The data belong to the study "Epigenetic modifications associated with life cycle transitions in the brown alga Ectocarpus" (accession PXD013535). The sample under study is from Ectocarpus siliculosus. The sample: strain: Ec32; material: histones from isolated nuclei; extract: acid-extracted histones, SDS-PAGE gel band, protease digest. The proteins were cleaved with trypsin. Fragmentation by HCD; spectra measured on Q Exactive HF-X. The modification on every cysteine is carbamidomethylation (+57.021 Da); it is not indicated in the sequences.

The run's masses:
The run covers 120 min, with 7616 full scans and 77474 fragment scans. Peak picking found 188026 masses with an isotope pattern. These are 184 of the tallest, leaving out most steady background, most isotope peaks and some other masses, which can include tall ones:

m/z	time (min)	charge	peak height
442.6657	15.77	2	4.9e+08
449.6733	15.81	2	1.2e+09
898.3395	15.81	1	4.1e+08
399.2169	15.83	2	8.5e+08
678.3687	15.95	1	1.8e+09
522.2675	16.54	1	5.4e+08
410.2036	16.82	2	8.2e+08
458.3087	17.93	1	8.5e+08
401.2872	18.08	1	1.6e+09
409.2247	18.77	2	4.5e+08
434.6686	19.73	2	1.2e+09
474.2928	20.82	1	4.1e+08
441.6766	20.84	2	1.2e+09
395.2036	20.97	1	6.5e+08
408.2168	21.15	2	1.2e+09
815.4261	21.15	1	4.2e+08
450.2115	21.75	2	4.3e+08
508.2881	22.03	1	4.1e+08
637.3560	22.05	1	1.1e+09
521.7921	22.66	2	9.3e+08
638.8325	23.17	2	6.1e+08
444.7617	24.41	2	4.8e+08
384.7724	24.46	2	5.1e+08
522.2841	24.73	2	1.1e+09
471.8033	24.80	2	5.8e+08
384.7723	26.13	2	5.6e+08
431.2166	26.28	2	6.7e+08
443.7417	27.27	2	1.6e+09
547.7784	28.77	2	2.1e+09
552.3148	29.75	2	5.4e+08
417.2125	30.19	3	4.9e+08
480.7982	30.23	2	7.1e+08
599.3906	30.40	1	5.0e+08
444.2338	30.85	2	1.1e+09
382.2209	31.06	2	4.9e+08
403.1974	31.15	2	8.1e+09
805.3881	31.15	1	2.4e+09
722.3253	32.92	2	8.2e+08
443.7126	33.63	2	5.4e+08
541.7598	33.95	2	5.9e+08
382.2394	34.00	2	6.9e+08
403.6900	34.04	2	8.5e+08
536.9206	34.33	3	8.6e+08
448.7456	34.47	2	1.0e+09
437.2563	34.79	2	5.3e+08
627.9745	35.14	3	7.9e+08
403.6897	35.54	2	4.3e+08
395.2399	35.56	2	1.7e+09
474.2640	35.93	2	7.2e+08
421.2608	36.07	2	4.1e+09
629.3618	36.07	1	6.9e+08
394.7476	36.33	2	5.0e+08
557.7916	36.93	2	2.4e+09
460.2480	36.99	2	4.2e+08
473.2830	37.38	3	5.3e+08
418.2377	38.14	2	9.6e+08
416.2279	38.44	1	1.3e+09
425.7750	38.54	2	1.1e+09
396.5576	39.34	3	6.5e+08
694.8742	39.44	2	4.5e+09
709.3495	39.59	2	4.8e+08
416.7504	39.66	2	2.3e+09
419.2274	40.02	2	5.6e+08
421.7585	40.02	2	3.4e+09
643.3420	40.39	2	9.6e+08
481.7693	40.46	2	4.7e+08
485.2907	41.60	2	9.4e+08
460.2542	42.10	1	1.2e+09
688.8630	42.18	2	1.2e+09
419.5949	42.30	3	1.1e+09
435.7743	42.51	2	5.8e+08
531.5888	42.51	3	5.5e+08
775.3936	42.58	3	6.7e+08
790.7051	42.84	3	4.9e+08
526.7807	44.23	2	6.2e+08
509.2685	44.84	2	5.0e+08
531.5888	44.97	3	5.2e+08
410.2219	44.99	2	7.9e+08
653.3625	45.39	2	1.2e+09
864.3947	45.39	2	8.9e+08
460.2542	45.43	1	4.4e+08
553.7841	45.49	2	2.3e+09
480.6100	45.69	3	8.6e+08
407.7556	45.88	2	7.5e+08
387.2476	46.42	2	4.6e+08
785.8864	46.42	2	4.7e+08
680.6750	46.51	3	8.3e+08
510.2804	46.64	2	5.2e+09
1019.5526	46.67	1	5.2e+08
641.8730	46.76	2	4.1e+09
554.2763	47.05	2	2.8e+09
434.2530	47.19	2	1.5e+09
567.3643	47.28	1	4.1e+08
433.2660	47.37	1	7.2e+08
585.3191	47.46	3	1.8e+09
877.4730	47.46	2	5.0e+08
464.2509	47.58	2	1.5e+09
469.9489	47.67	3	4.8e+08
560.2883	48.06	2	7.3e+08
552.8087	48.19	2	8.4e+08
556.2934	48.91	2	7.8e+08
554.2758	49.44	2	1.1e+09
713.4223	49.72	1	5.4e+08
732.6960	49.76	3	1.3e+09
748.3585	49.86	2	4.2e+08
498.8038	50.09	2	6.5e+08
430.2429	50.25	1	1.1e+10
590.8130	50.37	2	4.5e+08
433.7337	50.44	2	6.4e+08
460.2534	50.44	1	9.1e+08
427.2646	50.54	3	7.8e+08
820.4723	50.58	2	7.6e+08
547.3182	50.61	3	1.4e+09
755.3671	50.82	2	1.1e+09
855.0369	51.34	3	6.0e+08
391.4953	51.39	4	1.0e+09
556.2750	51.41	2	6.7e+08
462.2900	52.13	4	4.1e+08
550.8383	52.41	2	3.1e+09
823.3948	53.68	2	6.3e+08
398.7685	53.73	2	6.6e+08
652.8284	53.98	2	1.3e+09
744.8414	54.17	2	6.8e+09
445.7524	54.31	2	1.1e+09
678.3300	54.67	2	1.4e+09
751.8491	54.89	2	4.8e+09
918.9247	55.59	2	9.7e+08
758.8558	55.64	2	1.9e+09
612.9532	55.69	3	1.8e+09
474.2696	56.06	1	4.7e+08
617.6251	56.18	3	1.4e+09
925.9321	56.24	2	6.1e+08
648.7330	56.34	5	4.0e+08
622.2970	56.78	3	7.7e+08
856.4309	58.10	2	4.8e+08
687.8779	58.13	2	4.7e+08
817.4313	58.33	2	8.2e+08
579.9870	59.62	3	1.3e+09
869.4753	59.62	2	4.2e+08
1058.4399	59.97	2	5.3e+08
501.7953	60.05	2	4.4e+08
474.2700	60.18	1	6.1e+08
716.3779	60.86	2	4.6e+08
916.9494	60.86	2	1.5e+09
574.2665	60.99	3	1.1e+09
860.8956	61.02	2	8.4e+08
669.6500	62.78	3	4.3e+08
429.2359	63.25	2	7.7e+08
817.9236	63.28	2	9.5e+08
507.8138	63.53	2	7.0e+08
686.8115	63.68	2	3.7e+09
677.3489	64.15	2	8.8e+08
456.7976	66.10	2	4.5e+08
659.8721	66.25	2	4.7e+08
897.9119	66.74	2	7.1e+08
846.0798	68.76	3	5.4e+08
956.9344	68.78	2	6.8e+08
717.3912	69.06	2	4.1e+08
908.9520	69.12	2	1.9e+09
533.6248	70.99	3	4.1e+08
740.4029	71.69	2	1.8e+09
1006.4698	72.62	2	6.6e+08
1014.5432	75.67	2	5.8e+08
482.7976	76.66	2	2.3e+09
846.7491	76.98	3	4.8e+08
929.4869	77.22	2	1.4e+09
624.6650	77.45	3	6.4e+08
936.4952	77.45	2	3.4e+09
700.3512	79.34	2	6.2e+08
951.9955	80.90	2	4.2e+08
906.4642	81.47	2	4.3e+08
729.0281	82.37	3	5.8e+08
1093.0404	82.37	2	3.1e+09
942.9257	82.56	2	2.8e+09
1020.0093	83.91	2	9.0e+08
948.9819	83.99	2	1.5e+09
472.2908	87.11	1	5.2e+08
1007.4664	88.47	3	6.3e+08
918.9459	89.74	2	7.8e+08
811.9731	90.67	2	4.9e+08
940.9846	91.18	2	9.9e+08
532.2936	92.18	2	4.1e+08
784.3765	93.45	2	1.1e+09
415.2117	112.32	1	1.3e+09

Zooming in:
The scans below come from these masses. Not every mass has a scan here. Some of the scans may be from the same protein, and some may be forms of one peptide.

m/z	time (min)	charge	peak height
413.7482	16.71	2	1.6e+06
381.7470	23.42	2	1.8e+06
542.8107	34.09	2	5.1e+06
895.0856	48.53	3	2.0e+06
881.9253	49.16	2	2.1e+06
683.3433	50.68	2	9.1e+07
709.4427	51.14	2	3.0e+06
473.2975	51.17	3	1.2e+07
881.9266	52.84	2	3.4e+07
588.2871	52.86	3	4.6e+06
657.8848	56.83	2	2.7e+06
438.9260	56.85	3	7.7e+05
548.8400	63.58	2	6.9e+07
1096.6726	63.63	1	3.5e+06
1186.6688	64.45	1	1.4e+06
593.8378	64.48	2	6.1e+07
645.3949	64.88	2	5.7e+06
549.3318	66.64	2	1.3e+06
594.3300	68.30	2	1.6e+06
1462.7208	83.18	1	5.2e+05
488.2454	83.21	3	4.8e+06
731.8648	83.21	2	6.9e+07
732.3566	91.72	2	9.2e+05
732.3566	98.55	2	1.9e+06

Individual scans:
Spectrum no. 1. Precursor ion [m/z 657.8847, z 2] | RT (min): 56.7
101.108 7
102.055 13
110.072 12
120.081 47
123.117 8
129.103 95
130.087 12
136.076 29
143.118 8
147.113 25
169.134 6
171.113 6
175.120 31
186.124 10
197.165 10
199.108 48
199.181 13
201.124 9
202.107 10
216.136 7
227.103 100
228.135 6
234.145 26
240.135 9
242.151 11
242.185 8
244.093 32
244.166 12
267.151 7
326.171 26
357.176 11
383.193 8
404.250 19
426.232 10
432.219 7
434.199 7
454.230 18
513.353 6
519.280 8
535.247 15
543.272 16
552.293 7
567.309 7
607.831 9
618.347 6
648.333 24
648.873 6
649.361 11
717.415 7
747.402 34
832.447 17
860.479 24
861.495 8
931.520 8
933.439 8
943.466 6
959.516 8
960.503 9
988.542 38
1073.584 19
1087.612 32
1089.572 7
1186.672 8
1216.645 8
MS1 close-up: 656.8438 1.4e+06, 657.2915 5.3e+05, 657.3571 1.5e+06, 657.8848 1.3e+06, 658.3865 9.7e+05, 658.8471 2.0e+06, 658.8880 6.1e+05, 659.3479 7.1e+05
Peaks accounted for: 147.113 y1, 234.145 y2, 404.250 y4, 519.280 y5, 618.347 y6, 717.415 y7, 832.447 y8, 960.503 y9, 1073.584 y10, 1186.672 y11, 242.185 b2, 129.103 y1-18, 130.087 y1-17, 216.136 y2-18, 101.108 a1
Candidate sequences:
1) KLLQDVVDGLSK, probability 0.99
From: ZNF598/HEL2 PAH domain-containing protein (Esi_0638_0005, D7G5E7)

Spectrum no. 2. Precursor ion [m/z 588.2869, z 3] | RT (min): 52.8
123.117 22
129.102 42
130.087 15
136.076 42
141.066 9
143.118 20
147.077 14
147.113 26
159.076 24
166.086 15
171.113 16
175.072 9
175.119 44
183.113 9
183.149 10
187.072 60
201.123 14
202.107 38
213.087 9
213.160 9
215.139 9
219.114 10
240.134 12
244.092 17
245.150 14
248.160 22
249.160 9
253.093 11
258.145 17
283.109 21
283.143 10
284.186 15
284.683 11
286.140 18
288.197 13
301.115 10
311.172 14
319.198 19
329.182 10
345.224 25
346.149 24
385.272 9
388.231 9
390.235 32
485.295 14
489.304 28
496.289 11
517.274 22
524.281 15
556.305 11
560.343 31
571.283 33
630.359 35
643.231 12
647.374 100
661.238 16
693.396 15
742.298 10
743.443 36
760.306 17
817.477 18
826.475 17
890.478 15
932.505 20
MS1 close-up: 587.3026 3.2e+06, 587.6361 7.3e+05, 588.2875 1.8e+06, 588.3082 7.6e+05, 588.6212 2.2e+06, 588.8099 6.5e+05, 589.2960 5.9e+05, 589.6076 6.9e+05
Peaks accounted for: 147.113 y1, 248.160 y2, 319.198 y3, 390.235 y4, 489.304 y5, 560.343 y6, 647.374 y7, 817.477 y9, 932.505 y10, 175.072 b2, 661.238 b8, 760.306 b9, 129.102 y1-18, 130.087 y1-17, 643.231 b8-18, 742.298 b9-18, 147.077 a2, 240.134 int(GLS-18), 244.092 int(EGG), 258.145 int(GLS), 286.140 int(VAD), 301.115 int(EGGG), 329.182 int(GLSA)
Candidate sequences:
1) SSGEEGGGVADGLSAVAATK, probability 0.99
From: Uncharacterized protein (Esi_0063_0082, D7G5A1)

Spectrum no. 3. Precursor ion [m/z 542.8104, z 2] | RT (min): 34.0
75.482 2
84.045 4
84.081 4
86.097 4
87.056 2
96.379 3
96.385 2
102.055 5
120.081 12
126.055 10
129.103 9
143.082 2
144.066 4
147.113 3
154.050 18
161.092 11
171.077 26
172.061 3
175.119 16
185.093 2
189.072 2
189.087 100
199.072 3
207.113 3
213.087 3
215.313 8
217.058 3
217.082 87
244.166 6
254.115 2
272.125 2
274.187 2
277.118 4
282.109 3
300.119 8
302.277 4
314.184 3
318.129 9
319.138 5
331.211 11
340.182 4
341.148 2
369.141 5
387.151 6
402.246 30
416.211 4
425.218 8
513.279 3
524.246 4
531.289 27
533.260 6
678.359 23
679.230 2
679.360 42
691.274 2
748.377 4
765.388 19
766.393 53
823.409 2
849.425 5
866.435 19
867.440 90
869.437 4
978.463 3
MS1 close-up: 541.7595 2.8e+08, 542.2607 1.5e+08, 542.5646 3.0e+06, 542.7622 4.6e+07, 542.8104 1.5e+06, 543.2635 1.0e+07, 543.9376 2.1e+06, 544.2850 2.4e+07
Peaks accounted for: -
Candidate sequences: unknown
Several fragments fit a peptide of similar m/z: SETSFEAGVR/2 at m/z 541.76, with 175.119 y1, 217.082 b2, 274.187 y2, 318.129 b3, 331.211 y3, 402.246 y4, 531.289 y5, 678.359 y6, 765.388 y7, 866.435 y8

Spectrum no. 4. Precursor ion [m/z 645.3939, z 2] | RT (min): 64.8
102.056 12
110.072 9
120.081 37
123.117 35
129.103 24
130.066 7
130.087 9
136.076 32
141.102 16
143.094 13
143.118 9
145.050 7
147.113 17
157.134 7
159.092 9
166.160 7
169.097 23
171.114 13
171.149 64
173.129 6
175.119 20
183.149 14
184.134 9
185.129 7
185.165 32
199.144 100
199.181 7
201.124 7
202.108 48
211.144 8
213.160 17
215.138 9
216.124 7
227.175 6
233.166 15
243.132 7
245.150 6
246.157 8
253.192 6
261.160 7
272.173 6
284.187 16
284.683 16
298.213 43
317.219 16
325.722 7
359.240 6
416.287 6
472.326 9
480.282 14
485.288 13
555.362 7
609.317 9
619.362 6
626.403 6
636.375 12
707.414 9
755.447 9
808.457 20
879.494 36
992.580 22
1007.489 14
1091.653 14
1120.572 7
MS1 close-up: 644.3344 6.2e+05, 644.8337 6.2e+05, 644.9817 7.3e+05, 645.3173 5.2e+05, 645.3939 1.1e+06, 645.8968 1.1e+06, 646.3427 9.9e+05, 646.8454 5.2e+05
Peaks accounted for: 147.113 y1, 317.219 y3, 480.282 y4, 636.375 y6, 707.414 y7, 808.457 y8, 879.494 y9, 992.580 y10, 1091.653 y11, 199.144 b2, 298.213 b3, 129.103 y1-18, 130.087 y1-17, 171.149 a2, 136.076 Imm-Y
Candidate sequences:
1) VVVIATAGVYGIK, probability 0.99
From: Uncharacterized protein (Esi_0063_0082, D7G5A1)

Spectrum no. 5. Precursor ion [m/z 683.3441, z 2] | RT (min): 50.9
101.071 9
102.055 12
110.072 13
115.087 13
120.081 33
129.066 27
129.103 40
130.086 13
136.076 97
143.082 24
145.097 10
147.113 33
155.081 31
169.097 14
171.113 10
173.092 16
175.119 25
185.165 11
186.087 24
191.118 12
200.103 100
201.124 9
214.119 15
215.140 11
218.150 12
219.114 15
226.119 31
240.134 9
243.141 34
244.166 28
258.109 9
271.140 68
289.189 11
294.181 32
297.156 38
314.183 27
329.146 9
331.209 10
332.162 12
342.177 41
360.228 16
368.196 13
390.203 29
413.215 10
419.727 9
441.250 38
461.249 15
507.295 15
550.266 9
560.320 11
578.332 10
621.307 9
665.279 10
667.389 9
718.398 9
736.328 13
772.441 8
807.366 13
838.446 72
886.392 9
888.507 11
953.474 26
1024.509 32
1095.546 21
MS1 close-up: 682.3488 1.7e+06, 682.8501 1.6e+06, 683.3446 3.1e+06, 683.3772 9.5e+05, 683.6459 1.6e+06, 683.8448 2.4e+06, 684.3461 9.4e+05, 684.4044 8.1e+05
Peaks accounted for: 147.113 y1, 218.150 y2, 289.189 y3, 360.228 y4, 507.295 y5, 578.332 y6, 838.446 y8, 419.727 y8(2+), 953.474 y9, 1024.509 y10, 1095.546 y11, 129.066 b2, 200.103 b3, 271.140 b4, 342.177 b5, 413.215 b6, 129.103 y1-18, 130.086 y1-17, 201.124 y2-17, 101.071 a2, 314.183 a5, 115.087 int(AA-28), 143.082 int(AA), 191.118 int(AF-28), 214.119 int(AAA), 219.114 int(AF), 258.109 int(AAD), 329.146 int(AAAD), 332.162 int(PYA), 550.266 int(PYAFA), 621.307 int(PYAFAA), 120.081 Imm-F, 136.076 Imm-Y
Candidate sequences:
1) AGAAAADPYAFAAAK, probability 0.99
From: ZNF598/HEL2 PAH domain-containing protein (Esi_0638_0005, D7G5E7)

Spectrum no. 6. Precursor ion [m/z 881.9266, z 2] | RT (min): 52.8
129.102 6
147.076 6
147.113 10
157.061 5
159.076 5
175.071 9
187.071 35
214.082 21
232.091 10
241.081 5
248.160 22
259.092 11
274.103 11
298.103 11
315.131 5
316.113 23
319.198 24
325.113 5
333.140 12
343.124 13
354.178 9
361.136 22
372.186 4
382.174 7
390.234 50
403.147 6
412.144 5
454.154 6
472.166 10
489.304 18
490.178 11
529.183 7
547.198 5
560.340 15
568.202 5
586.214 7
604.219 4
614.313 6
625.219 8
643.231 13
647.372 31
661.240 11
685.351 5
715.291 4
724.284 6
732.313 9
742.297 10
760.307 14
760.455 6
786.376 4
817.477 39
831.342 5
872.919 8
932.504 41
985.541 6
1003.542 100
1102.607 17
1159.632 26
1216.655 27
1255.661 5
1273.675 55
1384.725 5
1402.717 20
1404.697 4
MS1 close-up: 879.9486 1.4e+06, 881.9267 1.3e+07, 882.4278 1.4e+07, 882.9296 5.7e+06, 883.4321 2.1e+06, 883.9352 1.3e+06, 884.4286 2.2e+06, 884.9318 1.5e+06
Same neutral mass as scan 2, in a different charge state and at about the same time. The peaks in common include that scan's y2, y3, y4, y5, y6, y7, y9 and y10.
Peaks accounted for: 147.113 y1, 248.160 y2, 319.198 y3, 390.234 y4, 489.304 y5, 560.340 y6, 647.372 y7, 760.455 y8, 817.477 y9, 932.504 y10, 1003.542 y11, 1102.607 y12, 1159.632 y13, 1216.655 y14, 1273.675 y15, 1402.717 y16, 175.071 b2, 232.091 b3, 361.136 b4, 490.178 b5, 547.198 b6, 604.219 b7, 661.240 b8, 760.307 b9, 831.342 b10, 129.102 y1-18, 1255.661 y15-18, 786.376 y18-17(2+), 157.061 b2-18, 214.082 b3-18, 343.124 b4-18, 472.166 b5-18, 529.183 b6-18, 586.214 b7-18, 643.231 b8-18, 742.297 b9-18, 147.076 a2, 333.140 a4, 732.313 a9, 872.919 parent-18(2+), 159.076 int(SA), 187.071 int(GE), 241.081 int(EE-18), 259.092 int(EE), 274.103 int(SGE), 298.103 int(GEE-18), 316.113 int(GEE), 403.147 int(SGEE)
Candidate sequences:
1) SSGEEGGGVADGLSAVAATK, probability 0.99
From: Uncharacterized protein (Esi_0063_0082, D7G5A1)

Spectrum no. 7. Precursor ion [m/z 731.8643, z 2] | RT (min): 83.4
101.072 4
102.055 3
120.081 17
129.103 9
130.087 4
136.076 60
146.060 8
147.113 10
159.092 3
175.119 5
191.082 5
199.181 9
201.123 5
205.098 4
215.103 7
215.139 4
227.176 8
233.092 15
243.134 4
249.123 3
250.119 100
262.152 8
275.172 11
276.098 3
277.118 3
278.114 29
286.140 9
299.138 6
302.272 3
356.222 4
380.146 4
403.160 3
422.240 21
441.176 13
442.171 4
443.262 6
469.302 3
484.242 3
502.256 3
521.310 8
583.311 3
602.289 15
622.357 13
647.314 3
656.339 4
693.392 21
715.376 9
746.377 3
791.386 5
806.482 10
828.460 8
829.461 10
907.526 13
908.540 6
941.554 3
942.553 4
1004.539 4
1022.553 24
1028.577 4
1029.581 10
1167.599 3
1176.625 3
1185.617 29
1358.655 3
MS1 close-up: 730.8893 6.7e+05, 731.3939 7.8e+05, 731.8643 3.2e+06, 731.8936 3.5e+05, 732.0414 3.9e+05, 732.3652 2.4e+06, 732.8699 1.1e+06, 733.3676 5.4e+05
Peaks accounted for: 147.113 y1, 275.172 y3, 422.240 y4, 521.310 y5, 622.357 y6, 693.392 y7, 806.482 y8, 907.526 y9, 1022.553 y10, 1185.617 y11, 278.114 b2, 441.176 b3, 129.103 y1-18, 130.087 y1-17, 201.123 y2-17, 1004.539 y10-18, 1167.599 y11-18, 250.119 a2, 205.098 int(FG), 215.139 int(TL), 380.146 int(YDT), 120.081 Imm-F, 136.076 Imm-Y
Candidate sequences:
1) NYYDTLATVFGAK, probability 0.99
From: ZNF598/HEL2 PAH domain-containing protein (Esi_0638_0005, D7G5E7)

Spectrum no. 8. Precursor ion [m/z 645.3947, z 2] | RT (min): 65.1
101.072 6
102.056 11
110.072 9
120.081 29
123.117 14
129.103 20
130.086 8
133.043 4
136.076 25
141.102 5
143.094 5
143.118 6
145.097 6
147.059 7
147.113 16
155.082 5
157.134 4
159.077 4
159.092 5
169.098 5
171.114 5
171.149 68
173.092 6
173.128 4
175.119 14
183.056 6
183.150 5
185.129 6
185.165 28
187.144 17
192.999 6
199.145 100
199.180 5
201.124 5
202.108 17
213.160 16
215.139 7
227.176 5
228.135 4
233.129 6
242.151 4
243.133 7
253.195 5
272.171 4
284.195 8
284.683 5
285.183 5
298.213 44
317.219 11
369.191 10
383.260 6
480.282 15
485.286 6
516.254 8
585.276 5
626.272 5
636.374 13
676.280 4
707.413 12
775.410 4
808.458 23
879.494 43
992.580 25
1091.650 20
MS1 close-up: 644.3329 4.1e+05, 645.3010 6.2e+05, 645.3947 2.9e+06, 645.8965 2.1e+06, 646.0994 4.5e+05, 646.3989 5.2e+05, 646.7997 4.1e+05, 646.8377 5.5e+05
Same precursor as scan 4 and at about the same time. Recurring here: that scan's y3, y4, y6, y7, y8, y9, y10 and y11.
Peaks accounted for: 147.113 y1, 317.219 y3, 480.282 y4, 636.374 y6, 707.413 y7, 808.458 y8, 879.494 y9, 992.580 y10, 1091.650 y11, 199.145 b2, 298.213 b3, 129.103 y1-18, 130.086 y1-17, 171.149 a2, 143.118 int(GI-28), 145.097 int(AT-28), 155.082 int(AT-18), 157.134 int(IA-28), 171.114 int(GI), 173.092 int(AT), 185.129 int(IA), 185.165 int(VI-28), 213.160 int(VI), 228.135 int(AGV), 136.076 Imm-Y
Candidate sequences:
1) VVVIATAGVYGIK, probability 0.99
From: Uncharacterized protein (Esi_0063_0082, D7G5A1)

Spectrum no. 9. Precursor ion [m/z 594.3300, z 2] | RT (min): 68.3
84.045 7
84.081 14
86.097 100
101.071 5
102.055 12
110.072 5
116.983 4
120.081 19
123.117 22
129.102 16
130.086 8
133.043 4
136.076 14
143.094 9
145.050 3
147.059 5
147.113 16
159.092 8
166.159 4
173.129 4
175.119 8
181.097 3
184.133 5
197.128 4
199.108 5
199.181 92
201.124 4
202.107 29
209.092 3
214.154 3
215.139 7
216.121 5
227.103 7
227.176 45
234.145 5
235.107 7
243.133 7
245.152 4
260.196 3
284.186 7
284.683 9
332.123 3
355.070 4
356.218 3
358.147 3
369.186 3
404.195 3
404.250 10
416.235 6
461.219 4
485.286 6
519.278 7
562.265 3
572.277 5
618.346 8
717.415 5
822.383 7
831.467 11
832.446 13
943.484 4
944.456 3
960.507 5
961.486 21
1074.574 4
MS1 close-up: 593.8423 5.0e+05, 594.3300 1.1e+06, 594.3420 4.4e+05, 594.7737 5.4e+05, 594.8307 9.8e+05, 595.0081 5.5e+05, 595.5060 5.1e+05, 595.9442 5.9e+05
Compared with scan 1, the neutral mass is about 127.11 Da lighter. The peaks in common include that scan's y1, y2, y4, y5, y6, y7 and y8.
Peaks accounted for: 147.113 y1, 234.145 y2, 404.250 y4, 519.278 y5, 618.346 y6, 717.415 y7, 832.446 y8, 961.486 y9, 1074.574 y10, 227.176 b2, 356.218 b3, 129.102 y1-18, 130.086 y1-17, 944.456 y9-17, 199.181 a2, 173.129 int(LS-28), 201.124 int(LS), 215.139 int(LQ[+0.9840]-28), 243.133 int(LQ[+0.9840]), 84.081 Imm-K-17, 86.097 Imm-L/I
Candidate sequences:
1) LLQ[+0.9840]DVVDGLSK, probability 0.99
From: ZNF598/HEL2 PAH domain-containing protein (Esi_0638_0005, D7G5E7)

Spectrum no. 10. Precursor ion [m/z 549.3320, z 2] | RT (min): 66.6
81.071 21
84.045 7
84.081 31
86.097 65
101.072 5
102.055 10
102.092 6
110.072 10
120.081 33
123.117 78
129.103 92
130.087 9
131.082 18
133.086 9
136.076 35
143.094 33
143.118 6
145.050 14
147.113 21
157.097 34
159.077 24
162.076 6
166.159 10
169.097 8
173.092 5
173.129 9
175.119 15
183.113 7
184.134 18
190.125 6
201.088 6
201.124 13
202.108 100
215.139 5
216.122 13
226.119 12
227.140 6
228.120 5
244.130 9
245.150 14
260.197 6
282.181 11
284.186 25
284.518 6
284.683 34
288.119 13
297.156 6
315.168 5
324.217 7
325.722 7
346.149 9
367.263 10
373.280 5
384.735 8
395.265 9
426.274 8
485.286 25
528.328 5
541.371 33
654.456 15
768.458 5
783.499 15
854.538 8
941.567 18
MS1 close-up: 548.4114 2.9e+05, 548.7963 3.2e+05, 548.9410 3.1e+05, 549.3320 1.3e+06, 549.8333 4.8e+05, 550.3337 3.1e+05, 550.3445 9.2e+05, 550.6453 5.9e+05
Peaks accounted for: 147.113 y1, 260.197 y2, 373.280 y3, 541.371 y5, 654.456 y6, 783.499 y7, 854.538 y8, 941.567 y9, 157.097 b2, 244.130 b3, 315.168 b4, 130.087 y1-17, 226.119 b3-18, 297.156 b4-18, 129.103 a2, 282.181 int(LPA), 288.119 int(SAQ[+0.9840]), 395.265 int(LPAL), 84.081 Imm-K-17, 86.097 Imm-L/I
Candidate sequences:
1) GVSAQ[+0.9840]LPALLK, probability 0.99
From: ZNF598/HEL2 PAH domain-containing protein (Esi_0638_0005, D7G5E7)

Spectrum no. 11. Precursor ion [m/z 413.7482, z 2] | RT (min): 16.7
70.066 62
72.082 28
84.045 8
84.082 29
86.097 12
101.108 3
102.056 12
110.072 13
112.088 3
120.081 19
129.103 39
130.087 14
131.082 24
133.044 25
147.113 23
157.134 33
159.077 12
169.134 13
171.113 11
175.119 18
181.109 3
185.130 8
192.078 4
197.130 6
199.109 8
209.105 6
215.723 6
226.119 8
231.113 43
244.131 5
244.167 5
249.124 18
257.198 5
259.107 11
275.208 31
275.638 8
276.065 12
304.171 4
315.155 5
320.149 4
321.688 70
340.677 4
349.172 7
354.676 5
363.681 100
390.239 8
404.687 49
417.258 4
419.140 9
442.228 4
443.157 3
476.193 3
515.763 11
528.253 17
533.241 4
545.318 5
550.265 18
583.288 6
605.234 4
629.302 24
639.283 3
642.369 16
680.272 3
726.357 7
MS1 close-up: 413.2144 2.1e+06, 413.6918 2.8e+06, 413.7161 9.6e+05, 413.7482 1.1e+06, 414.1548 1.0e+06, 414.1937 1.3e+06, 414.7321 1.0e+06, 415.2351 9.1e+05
Peaks accounted for: 175.119 y1, 417.258 y3, 545.318 y4, 642.369 y5, 321.688 y5(2+), 185.130 b2, 157.134 a2, 70.066 Imm-P, 84.045 Imm-Q-17, 84.082 Imm-K-17, 86.097 Imm-L/I, 101.108 Imm-K, 112.088 Imm-R-17
Candidate sequences:
1) ALPQNKR, probability 0.90
From: ZNF598/HEL2 PAH domain-containing protein (Esi_0638_0005, D7G5E7)

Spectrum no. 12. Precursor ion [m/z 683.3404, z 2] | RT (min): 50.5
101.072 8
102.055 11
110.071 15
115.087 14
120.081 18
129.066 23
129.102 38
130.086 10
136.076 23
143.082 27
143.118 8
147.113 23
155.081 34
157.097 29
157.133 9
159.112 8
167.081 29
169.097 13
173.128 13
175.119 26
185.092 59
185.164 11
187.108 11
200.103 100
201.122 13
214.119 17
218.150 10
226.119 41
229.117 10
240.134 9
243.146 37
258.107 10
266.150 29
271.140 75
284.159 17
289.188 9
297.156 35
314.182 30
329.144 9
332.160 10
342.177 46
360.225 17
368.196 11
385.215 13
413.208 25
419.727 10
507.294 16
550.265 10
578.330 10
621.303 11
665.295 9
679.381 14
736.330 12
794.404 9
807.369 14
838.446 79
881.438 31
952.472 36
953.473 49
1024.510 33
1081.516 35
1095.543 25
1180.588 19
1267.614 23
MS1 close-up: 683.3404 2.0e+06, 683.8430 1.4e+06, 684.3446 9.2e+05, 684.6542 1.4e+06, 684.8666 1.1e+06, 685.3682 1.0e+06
Same precursor as scan 5 and at about the same time. The peaks in common include that scan's y4, y5, y6, y8, y8(2+), y9, y10 and y11.
Peaks accounted for: 147.113 y1, 218.150 y2, 289.188 y3, 360.225 y4, 507.294 y5, 578.330 y6, 838.446 y8, 419.727 y8(2+), 953.473 y9, 1024.510 y10, 1095.543 y11, 129.066 b2, 200.103 b3, 271.140 b4, 342.177 b5, 129.102 y1-18, 130.086 y1-17, 201.122 y2-17, 101.072 a2, 243.146 a4, 314.182 a5, 115.087 int(AA-28), 143.082 int(AA), 214.119 int(AAA), 258.107 int(AAD), 329.144 int(AAAD), 332.160 int(PYA), 550.265 int(PYAFA), 621.303 int(PYAFAA), 120.081 Imm-F, 136.076 Imm-Y
Candidate sequences:
1) AGAAAADPYAFAAAK, probability 0.99
From: ZNF598/HEL2 PAH domain-containing protein (Esi_0638_0005, D7G5E7)

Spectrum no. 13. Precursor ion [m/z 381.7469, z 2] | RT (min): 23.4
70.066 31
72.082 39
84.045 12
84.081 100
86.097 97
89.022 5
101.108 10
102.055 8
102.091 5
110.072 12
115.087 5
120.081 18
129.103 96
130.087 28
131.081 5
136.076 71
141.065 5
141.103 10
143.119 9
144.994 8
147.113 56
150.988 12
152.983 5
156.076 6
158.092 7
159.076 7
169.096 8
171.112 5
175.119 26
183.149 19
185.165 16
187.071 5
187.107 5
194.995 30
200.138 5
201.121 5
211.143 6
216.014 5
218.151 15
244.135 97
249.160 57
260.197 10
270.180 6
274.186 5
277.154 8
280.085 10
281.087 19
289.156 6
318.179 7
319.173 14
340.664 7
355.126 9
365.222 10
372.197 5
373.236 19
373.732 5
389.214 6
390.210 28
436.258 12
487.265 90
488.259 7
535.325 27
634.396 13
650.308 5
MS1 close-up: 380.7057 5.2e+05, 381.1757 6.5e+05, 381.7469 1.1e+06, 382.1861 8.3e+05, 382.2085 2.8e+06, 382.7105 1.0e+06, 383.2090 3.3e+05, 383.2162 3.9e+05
Peaks accounted for: 147.113 y1, 218.151 y2, 365.222 y3, 436.258 y4, 535.325 y5, 634.396 y6, 129.103 y1-18, 130.087 y1-17, 200.138 y2-18, 201.121 y2-17, 211.143 b2-17, 101.108 a1, 373.236 parent-17(2+), 72.082 Imm-V, 84.081 Imm-K-17, 120.081 Imm-F
Candidate sequences:
1) KVVAFAK, probability 0.99
From: Uncharacterized protein (Esi_0063_0082, D7G5A1)

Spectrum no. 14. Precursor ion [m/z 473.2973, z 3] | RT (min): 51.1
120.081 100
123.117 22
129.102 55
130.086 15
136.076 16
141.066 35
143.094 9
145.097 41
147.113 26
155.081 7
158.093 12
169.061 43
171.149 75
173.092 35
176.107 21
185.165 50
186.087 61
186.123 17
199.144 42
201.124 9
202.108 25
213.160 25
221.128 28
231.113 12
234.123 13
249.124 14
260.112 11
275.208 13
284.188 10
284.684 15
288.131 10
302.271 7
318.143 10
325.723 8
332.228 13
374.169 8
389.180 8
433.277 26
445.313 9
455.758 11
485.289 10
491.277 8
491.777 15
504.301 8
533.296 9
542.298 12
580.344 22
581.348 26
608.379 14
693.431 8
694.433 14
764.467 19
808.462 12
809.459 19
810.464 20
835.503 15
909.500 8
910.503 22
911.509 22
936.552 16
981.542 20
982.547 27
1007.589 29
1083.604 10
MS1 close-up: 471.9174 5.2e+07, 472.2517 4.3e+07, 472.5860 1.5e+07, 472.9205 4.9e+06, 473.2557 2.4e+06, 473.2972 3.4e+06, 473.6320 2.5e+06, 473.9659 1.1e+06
Relative to scan 8, this peptide measures about 128.10 Da heavier. Recurring here: scan 8's b2 and y1. Shifted by that mass: that scan's y3 to 445.313 (y4 here), y4 to 608.379 (y5 here), y6 to 764.467 (y7 here), y7 to 835.503 (y8 here), y8 to 936.552 (y9 here).
Peaks accounted for: 147.113 y1, 275.208 y2, 445.313 y4, 608.379 y5, 764.467 y7, 835.503 y8, 936.552 y9, 1007.589 y10, 504.301 y10(2+), 199.144 b2, 129.102 y1-18, 130.086 y1-17, 693.431 b8-18, 171.149 a2, 136.076 Imm-Y
Candidate sequences:
1) VVVIATAGVYGIKK, probability 0.99
From: Uncharacterized protein (Esi_0063_0082, D7G5A1)
Probably co-isolated: ANFTATDIFTGKK/3 at m/z 471.92, with 186.087 b2, 332.228 y3, 433.277 y4, 580.344 y5, 808.462 y7, 909.500 y8

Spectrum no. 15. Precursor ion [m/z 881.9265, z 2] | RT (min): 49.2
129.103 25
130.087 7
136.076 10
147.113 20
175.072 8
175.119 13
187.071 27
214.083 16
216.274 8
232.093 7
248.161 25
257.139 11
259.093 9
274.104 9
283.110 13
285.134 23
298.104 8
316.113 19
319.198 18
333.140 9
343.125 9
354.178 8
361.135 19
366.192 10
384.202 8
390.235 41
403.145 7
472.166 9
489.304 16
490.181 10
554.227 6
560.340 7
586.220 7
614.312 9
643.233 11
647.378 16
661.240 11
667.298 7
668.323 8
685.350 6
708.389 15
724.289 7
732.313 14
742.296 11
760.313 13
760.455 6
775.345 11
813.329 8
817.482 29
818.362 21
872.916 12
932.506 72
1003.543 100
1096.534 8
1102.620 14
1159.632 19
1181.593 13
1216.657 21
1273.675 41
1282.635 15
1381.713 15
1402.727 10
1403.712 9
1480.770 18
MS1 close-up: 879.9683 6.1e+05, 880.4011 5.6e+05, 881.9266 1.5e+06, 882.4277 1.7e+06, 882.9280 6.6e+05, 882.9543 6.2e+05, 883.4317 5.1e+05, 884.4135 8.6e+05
Same precursor as scan 6, but 4 min earlier. The peaks in common include that scan's y9, y10, y11, y12, y13, y14, y15 and y16.
Peaks accounted for: 147.113 y1, 248.161 y2, 319.198 y3, 390.235 y4, 489.304 y5, 560.340 y6, 647.378 y7, 760.455 y8, 817.482 y9, 932.506 y10, 1003.543 y11, 1102.620 y12, 1159.632 y13, 1216.657 y14, 1273.675 y15, 1402.727 y16, 175.072 b2, 232.093 b3, 361.135 b4, 490.181 b5, 661.240 b8, 760.313 b9, 129.103 y1-18, 130.087 y1-17, 214.083 b3-18, 343.125 b4-18, 472.166 b5-18, 643.233 b8-18, 742.296 b9-18, 333.140 a4, 732.313 a9, 872.916 parent-18(2+), 187.071 int(GE), 259.093 int(EE), 274.104 int(SGE), 298.104 int(GEE-18), 316.113 int(GEE), 403.145 int(SGEE)
Candidate sequences:
1) SSGEEGGGVADGLSAVAATK, probability 0.99
From: Uncharacterized protein (Esi_0063_0082, D7G5A1)

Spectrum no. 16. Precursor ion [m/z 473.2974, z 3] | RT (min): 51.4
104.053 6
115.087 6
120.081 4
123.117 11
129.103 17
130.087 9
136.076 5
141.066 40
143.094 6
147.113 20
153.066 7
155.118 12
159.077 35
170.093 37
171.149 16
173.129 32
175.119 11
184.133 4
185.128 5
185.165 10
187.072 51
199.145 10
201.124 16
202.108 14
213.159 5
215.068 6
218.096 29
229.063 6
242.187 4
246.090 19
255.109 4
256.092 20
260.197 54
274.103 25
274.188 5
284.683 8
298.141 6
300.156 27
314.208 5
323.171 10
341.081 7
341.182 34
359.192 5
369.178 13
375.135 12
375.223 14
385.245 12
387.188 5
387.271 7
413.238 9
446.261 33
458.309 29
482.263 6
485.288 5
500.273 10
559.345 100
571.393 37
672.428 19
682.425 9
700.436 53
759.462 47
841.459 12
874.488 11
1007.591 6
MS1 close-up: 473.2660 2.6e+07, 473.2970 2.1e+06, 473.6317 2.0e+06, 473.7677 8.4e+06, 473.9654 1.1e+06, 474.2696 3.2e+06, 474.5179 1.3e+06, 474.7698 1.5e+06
Same precursor as scan 14 and at about the same time. Shared peaks include scan 14's b2, y1 and y10.
Peaks accounted for: 147.113 y1, 1007.591 y10, 199.145 b2, 129.103 y1-18, 130.087 y1-17, 171.149 a2, 136.076 Imm-Y
Candidate sequences:
1) VVVIATAGVYGIKK, probability 0.60
From: Uncharacterized protein (Esi_0063_0082, D7G5A1), if the peptide is right

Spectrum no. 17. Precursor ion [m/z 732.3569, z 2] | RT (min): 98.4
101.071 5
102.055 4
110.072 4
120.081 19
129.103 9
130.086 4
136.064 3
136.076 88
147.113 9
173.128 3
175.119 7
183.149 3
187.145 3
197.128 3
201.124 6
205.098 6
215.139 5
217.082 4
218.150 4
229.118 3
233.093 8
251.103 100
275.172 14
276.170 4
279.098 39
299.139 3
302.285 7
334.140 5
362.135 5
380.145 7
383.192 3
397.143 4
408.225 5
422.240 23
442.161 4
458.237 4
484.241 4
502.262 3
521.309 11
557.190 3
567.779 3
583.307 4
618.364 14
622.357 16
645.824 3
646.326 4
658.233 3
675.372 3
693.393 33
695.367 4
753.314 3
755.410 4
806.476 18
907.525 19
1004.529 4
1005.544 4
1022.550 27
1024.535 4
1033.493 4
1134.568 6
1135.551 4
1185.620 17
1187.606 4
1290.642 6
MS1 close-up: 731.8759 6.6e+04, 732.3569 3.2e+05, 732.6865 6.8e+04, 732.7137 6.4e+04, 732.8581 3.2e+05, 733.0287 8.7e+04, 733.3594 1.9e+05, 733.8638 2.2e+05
Against scan 7, this peptide measures about 0.99 Da heavier. Shared peaks include scan 7's y4, y5, y6, y7, y8, y9, y10 and y11. Moved by the same mass: scan 7's b2 to 279.098, b3 to 442.161.
Peaks accounted for: 147.113 y1, 218.150 y2, 275.172 y3, 422.240 y4, 521.309 y5, 622.357 y6, 693.393 y7, 806.476 y8, 907.525 y9, 1022.550 y10, 1185.620 y11, 279.098 b2, 442.161 b3, 557.190 b4, 658.233 b5, 129.103 y1-18, 130.086 y1-17, 201.124 y2-17, 753.314 b6-18, 251.103 a2, 187.145 int(TL-28), 197.128 int(TL-18), 205.098 int(FG), 215.139 int(TL), 217.082 int(DT), 362.135 int(YDT-18), 380.145 int(YDT), 120.081 Imm-F, 136.076 Imm-Y
Candidate sequences:
1) N[+0.9840]YYDTLATVFGAK, probability 0.98
From: ZNF598/HEL2 PAH domain-containing protein (Esi_0638_0005, D7G5E7)

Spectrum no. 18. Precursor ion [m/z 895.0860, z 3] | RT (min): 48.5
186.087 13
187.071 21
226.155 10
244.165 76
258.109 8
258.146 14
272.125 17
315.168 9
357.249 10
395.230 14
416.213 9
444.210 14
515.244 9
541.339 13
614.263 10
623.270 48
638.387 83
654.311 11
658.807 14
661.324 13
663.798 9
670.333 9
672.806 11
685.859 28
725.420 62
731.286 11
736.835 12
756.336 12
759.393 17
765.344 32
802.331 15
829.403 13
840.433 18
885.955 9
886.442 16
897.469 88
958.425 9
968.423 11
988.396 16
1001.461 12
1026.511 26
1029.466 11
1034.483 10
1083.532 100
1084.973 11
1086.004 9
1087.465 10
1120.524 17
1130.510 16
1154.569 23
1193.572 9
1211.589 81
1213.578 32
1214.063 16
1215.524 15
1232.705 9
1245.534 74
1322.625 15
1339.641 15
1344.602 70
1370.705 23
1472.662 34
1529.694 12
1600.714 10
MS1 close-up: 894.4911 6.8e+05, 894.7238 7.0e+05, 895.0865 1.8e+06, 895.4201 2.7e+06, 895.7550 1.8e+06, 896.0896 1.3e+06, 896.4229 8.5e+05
Peaks accounted for: 244.165 y2, 357.249 y3, 541.339 y5, 638.387 y6, 725.420 y7, 897.469 y9, 1026.511 y10, 1083.532 y11, 1154.569 y12, 1211.589 y13, 1339.641 y14, 670.333 y14(2+), 1034.483 y21(2+), 1120.524 y23(2+), 258.146 b3, 315.168 b4, 444.210 b5, 515.244 b6, 886.442 b10, 1001.461 b11, 1130.510 b12, 1245.534 b13, 623.270 b13(2+), 1344.602 b14, 672.806 b14(2+), 1472.662 b15, 736.835 b15(2+), 1529.694 b16, 765.344 b16(2+), 1600.714 b17, 226.155 y2-18, 1193.572 y13-18, 1322.625 y14-17, 661.324 y14-18(2+), 614.263 b13-18(2+), 663.798 b14-18(2+), 756.336 b16-18(2+), 416.213 a5, 186.087 int(QG), 187.071 int(GE), 258.109 int(GEA), 395.230 int(PPSL)
Candidate sequences:
1) SGLGEATGRGDEDVQGAGEGDSPPSLPK, probability 0.99
From: Uncharacterized protein (Esi_0063_0082, D7G5A1)

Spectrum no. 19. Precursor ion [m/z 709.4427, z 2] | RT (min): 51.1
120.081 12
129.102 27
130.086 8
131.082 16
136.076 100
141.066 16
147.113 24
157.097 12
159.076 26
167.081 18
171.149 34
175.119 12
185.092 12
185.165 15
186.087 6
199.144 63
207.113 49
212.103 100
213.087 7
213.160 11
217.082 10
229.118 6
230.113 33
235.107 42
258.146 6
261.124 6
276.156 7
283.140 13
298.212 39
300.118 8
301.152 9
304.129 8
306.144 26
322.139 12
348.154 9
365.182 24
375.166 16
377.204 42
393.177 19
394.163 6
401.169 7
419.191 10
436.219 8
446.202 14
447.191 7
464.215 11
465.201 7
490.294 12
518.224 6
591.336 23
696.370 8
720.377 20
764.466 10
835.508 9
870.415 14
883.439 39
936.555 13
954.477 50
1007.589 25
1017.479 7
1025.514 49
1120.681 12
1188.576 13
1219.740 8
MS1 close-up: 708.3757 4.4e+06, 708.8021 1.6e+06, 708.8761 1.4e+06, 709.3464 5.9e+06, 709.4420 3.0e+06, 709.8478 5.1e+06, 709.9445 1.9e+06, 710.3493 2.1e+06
The same neutral mass as scan 14, in a different charge state and at about the same time. Recurring here: scan 14's b2, y1, y7, y8, y9 and y10.
Peaks accounted for: 147.113 y1, 764.466 y7, 835.508 y8, 936.555 y9, 1007.589 y10, 1120.681 y11, 1219.740 y12, 199.144 b2, 298.212 b3, 129.102 y1-18, 130.086 y1-17, 171.149 a2, 212.103 int(TAG-18), 230.113 int(TAG), 301.152 int(ATAG), 136.076 Imm-Y
Candidate sequences:
1) VVVIATAGVYGIKK, probability 0.99
From: Uncharacterized protein (Esi_0063_0082, D7G5A1)

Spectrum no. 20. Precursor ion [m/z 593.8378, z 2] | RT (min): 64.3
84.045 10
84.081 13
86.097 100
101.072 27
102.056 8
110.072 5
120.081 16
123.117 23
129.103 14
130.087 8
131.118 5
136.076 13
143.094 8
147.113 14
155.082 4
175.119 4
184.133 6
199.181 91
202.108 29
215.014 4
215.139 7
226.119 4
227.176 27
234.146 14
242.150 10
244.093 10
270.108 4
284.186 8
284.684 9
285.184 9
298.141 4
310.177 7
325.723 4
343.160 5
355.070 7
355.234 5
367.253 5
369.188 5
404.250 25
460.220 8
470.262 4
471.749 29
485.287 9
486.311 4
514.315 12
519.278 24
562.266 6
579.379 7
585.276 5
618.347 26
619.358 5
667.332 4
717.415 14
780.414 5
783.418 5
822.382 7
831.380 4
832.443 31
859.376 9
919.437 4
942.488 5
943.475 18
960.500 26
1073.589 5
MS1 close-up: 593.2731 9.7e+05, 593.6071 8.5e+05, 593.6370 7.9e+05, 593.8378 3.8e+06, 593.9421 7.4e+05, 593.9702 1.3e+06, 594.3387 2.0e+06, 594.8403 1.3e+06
Relative to scan 9, the neutral mass is about 0.98 Da lighter. Recurring here: scan 9's b2, y1, y2, y4, y5, y6, y7 and y8. Shifted by that mass: that scan's b3 to 355.234, y9 to 960.500, y10 to 1073.589.
Peaks accounted for: 147.113 y1, 234.146 y2, 404.250 y4, 519.278 y5, 618.347 y6, 717.415 y7, 832.443 y8, 960.500 y9, 1073.589 y10, 227.176 b2, 355.234 b3, 470.262 b4, 783.418 b7, 129.103 y1-18, 130.087 y1-17, 942.488 y9-18, 943.475 y9-17, 471.749 y9-18(2+), 199.181 a2, 242.150 int(LQ), 244.093 int(QD), 343.160 int(QDV), 84.045 Imm-Q-17, 84.081 Imm-K-17, 86.097 Imm-L/I, 101.072 Imm-Q
Candidate sequences:
1) LLQDVVDGLSK, probability 0.99
From: ZNF598/HEL2 PAH domain-containing protein (Esi_0638_0005, D7G5E7)

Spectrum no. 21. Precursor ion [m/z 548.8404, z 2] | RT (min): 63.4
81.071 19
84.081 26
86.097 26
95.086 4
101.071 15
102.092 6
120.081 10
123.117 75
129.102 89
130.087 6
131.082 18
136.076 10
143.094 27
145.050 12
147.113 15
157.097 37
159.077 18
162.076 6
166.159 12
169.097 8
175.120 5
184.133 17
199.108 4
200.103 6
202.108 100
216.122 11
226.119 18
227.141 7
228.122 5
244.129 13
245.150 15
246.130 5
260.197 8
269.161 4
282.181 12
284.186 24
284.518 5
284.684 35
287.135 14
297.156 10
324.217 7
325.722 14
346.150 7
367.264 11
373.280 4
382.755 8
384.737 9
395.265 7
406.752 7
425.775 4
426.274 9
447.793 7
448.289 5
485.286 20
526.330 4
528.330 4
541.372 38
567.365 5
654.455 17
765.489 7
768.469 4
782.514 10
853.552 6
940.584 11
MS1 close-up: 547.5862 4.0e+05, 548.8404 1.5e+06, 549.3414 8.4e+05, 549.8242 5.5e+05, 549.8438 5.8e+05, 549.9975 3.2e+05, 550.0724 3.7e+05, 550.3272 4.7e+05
Against scan 10, the neutral mass is about 0.98 Da lighter. Shared peaks include scan 10's b2, b3, y1, y2, y3, y5 and y6. Moved by the same mass: scan 10's y7 to 782.514, y8 to 853.552, y9 to 940.584.
Peaks accounted for: 147.113 y1, 260.197 y2, 373.280 y3, 541.372 y5, 654.455 y6, 782.514 y7, 853.552 y8, 940.584 y9, 157.097 b2, 244.129 b3, 130.087 y1-17, 765.489 y7-17, 226.119 b3-18, 297.156 b4-18, 129.102 a2, 282.181 int(LPA), 287.135 int(SAQ), 395.265 int(LPAL), 84.081 Imm-K-17, 86.097 Imm-L/I, 101.071 Imm-Q
Candidate sequences:
1) GVSAQLPALLK, probability 0.99
From: ZNF598/HEL2 PAH domain-containing protein (Esi_0638_0005, D7G5E7)

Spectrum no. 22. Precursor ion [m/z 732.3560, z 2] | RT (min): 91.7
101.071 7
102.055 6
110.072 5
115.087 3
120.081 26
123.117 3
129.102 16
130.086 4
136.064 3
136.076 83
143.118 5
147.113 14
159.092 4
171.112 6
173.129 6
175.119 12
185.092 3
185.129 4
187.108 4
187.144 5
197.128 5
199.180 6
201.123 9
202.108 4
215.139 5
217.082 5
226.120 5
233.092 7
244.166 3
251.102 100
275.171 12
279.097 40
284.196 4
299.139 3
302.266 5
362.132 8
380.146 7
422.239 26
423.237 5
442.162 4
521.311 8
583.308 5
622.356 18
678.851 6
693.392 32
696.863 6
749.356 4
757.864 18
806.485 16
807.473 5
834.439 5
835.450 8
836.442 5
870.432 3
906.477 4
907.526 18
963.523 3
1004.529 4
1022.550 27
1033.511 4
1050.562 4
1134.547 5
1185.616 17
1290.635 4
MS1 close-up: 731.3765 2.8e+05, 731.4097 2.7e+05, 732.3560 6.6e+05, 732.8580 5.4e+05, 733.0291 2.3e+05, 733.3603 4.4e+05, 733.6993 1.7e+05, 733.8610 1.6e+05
Same precursor as scan 17, but 7 min earlier. Recurring here: that scan's y4, y5, y6, y7, y8, y9, y10 and y11.
Peaks accounted for: 147.113 y1, 275.171 y3, 422.239 y4, 521.311 y5, 622.356 y6, 693.392 y7, 806.485 y8, 907.526 y9, 1022.550 y10, 1185.616 y11, 279.097 b2, 442.162 b3, 129.102 y1-18, 130.086 y1-17, 201.123 y2-17, 251.102 a2, 185.129 int(LA), 187.144 int(TL-28), 197.128 int(TL-18), 215.139 int(TL), 217.082 int(DT), 362.132 int(YDT-18), 380.146 int(YDT), 120.081 Imm-F, 136.076 Imm-Y
Candidate sequences:
1) N[+0.9840]YYDTLATVFGAK, probability 0.95
From: ZNF598/HEL2 PAH domain-containing protein (Esi_0638_0005, D7G5E7)

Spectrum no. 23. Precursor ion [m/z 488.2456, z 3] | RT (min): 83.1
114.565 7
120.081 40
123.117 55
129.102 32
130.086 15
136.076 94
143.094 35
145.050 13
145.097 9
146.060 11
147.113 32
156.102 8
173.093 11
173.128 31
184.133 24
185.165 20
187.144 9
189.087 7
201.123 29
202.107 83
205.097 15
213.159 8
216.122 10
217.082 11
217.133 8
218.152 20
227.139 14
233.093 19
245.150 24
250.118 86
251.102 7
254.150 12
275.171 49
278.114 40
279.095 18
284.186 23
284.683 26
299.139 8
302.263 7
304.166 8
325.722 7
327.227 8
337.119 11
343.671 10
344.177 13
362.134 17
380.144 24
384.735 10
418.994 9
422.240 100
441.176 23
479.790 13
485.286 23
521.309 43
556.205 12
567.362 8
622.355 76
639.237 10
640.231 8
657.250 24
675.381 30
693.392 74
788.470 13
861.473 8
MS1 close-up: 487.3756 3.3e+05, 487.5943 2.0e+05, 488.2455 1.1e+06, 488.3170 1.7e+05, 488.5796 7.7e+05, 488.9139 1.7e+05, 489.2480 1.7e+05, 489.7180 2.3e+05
Same neutral mass as scan 7, at another charge and at about the same time. The peaks in common include that scan's b2, b3, y1, y3, y4, y5, y6 and y7.
Peaks accounted for: 147.113 y1, 218.152 y2, 275.171 y3, 422.240 y4, 521.309 y5, 622.355 y6, 693.392 y7, 278.114 b2, 441.176 b3, 556.205 b4, 657.250 b5, 129.102 y1-18, 130.086 y1-17, 201.123 y2-17, 675.381 y7-18, 788.470 y8-18, 639.237 b5-18, 640.231 b5-17, 250.118 a2, 145.097 int(AT-28), 173.093 int(AT), 189.087 int(DT-28), 205.097 int(FG), 217.082 int(DT), 251.102 int(YD-28), 279.095 int(YD), 304.166 int(VFG), 362.134 int(YDT-18), 380.144 int(YDT), 120.081 Imm-F, 136.076 Imm-Y
Candidate sequences:
1) NYYDTLATVFGAK, probability 0.99
From: ZNF598/HEL2 PAH domain-containing protein (Esi_0638_0005, D7G5E7)

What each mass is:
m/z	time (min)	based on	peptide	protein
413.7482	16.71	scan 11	ALPQNKR	ZNF598/HEL2 PAH domain-containing protein (D7G5E7)
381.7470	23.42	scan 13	KVVAFAK	Uncharacterized protein (D7G5A1)
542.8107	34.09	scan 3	unknown	-
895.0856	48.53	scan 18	SGLGEATGRGDEDVQGAGEGDSPPSLPK	Uncharacterized protein (D7G5A1)
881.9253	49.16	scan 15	SSGEEGGGVADGLSAVAATK	Uncharacterized protein (D7G5A1)
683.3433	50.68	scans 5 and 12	AGAAAADPYAFAAAK	ZNF598/HEL2 PAH domain-containing protein (D7G5E7)
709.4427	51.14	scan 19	VVVIATAGVYGIKK	Uncharacterized protein (D7G5A1)
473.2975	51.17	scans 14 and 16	VVVIATAGVYGIKK	Uncharacterized protein (D7G5A1)
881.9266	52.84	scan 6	SSGEEGGGVADGLSAVAATK	Uncharacterized protein (D7G5A1)
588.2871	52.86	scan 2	SSGEEGGGVADGLSAVAATK	Uncharacterized protein (D7G5A1)
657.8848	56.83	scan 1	KLLQDVVDGLSK	ZNF598/HEL2 PAH domain-containing protein (D7G5E7)
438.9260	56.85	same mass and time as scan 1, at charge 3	KLLQDVVDGLSK	ZNF598/HEL2 PAH domain-containing protein (D7G5E7)
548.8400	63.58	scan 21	GVSAQLPALLK	ZNF598/HEL2 PAH domain-containing protein (D7G5E7)
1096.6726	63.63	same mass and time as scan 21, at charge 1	GVSAQLPALLK	ZNF598/HEL2 PAH domain-containing protein (D7G5E7)
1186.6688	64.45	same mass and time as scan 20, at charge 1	LLQDVVDGLSK	ZNF598/HEL2 PAH domain-containing protein (D7G5E7)
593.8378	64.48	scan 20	LLQDVVDGLSK	ZNF598/HEL2 PAH domain-containing protein (D7G5E7)
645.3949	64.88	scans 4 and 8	VVVIATAGVYGIK	Uncharacterized protein (D7G5A1)
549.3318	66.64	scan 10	GVSAQ[+0.9840]LPALLK	ZNF598/HEL2 PAH domain-containing protein (D7G5E7)
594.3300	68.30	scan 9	LLQ[+0.9840]DVVDGLSK	ZNF598/HEL2 PAH domain-containing protein (D7G5E7)
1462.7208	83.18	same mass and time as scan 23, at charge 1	NYYDTLATVFGAK	ZNF598/HEL2 PAH domain-containing protein (D7G5E7)
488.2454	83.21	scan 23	NYYDTLATVFGAK	ZNF598/HEL2 PAH domain-containing protein (D7G5E7)
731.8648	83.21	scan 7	NYYDTLATVFGAK	ZNF598/HEL2 PAH domain-containing protein (D7G5E7)
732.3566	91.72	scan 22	N[+0.9840]YYDTLATVFGAK	ZNF598/HEL2 PAH domain-containing protein (D7G5E7)
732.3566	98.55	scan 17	N[+0.9840]YYDTLATVFGAK	ZNF598/HEL2 PAH domain-containing protein (D7G5E7)

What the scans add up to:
- Scans 1, 5, 7, 9, 10, 11, 12, 17, 20, 21, 22 and 23: 6 peptides of ZNF598/HEL2 PAH domain-containing protein (Esi_0638_0005, D7G5E7). These scans cover residues 922-936 and 961-1003 of its 1003 residues.
- Scans 2, 4, 6, 8, 13, 14, 15, 18 and 19: 5 peptides of Uncharacterized protein (Esi_0063_0082, D7G5A1). These scans cover residues 126-145, 156-175 and 254-281 of its 293 residues. Scan 16 may belong here too.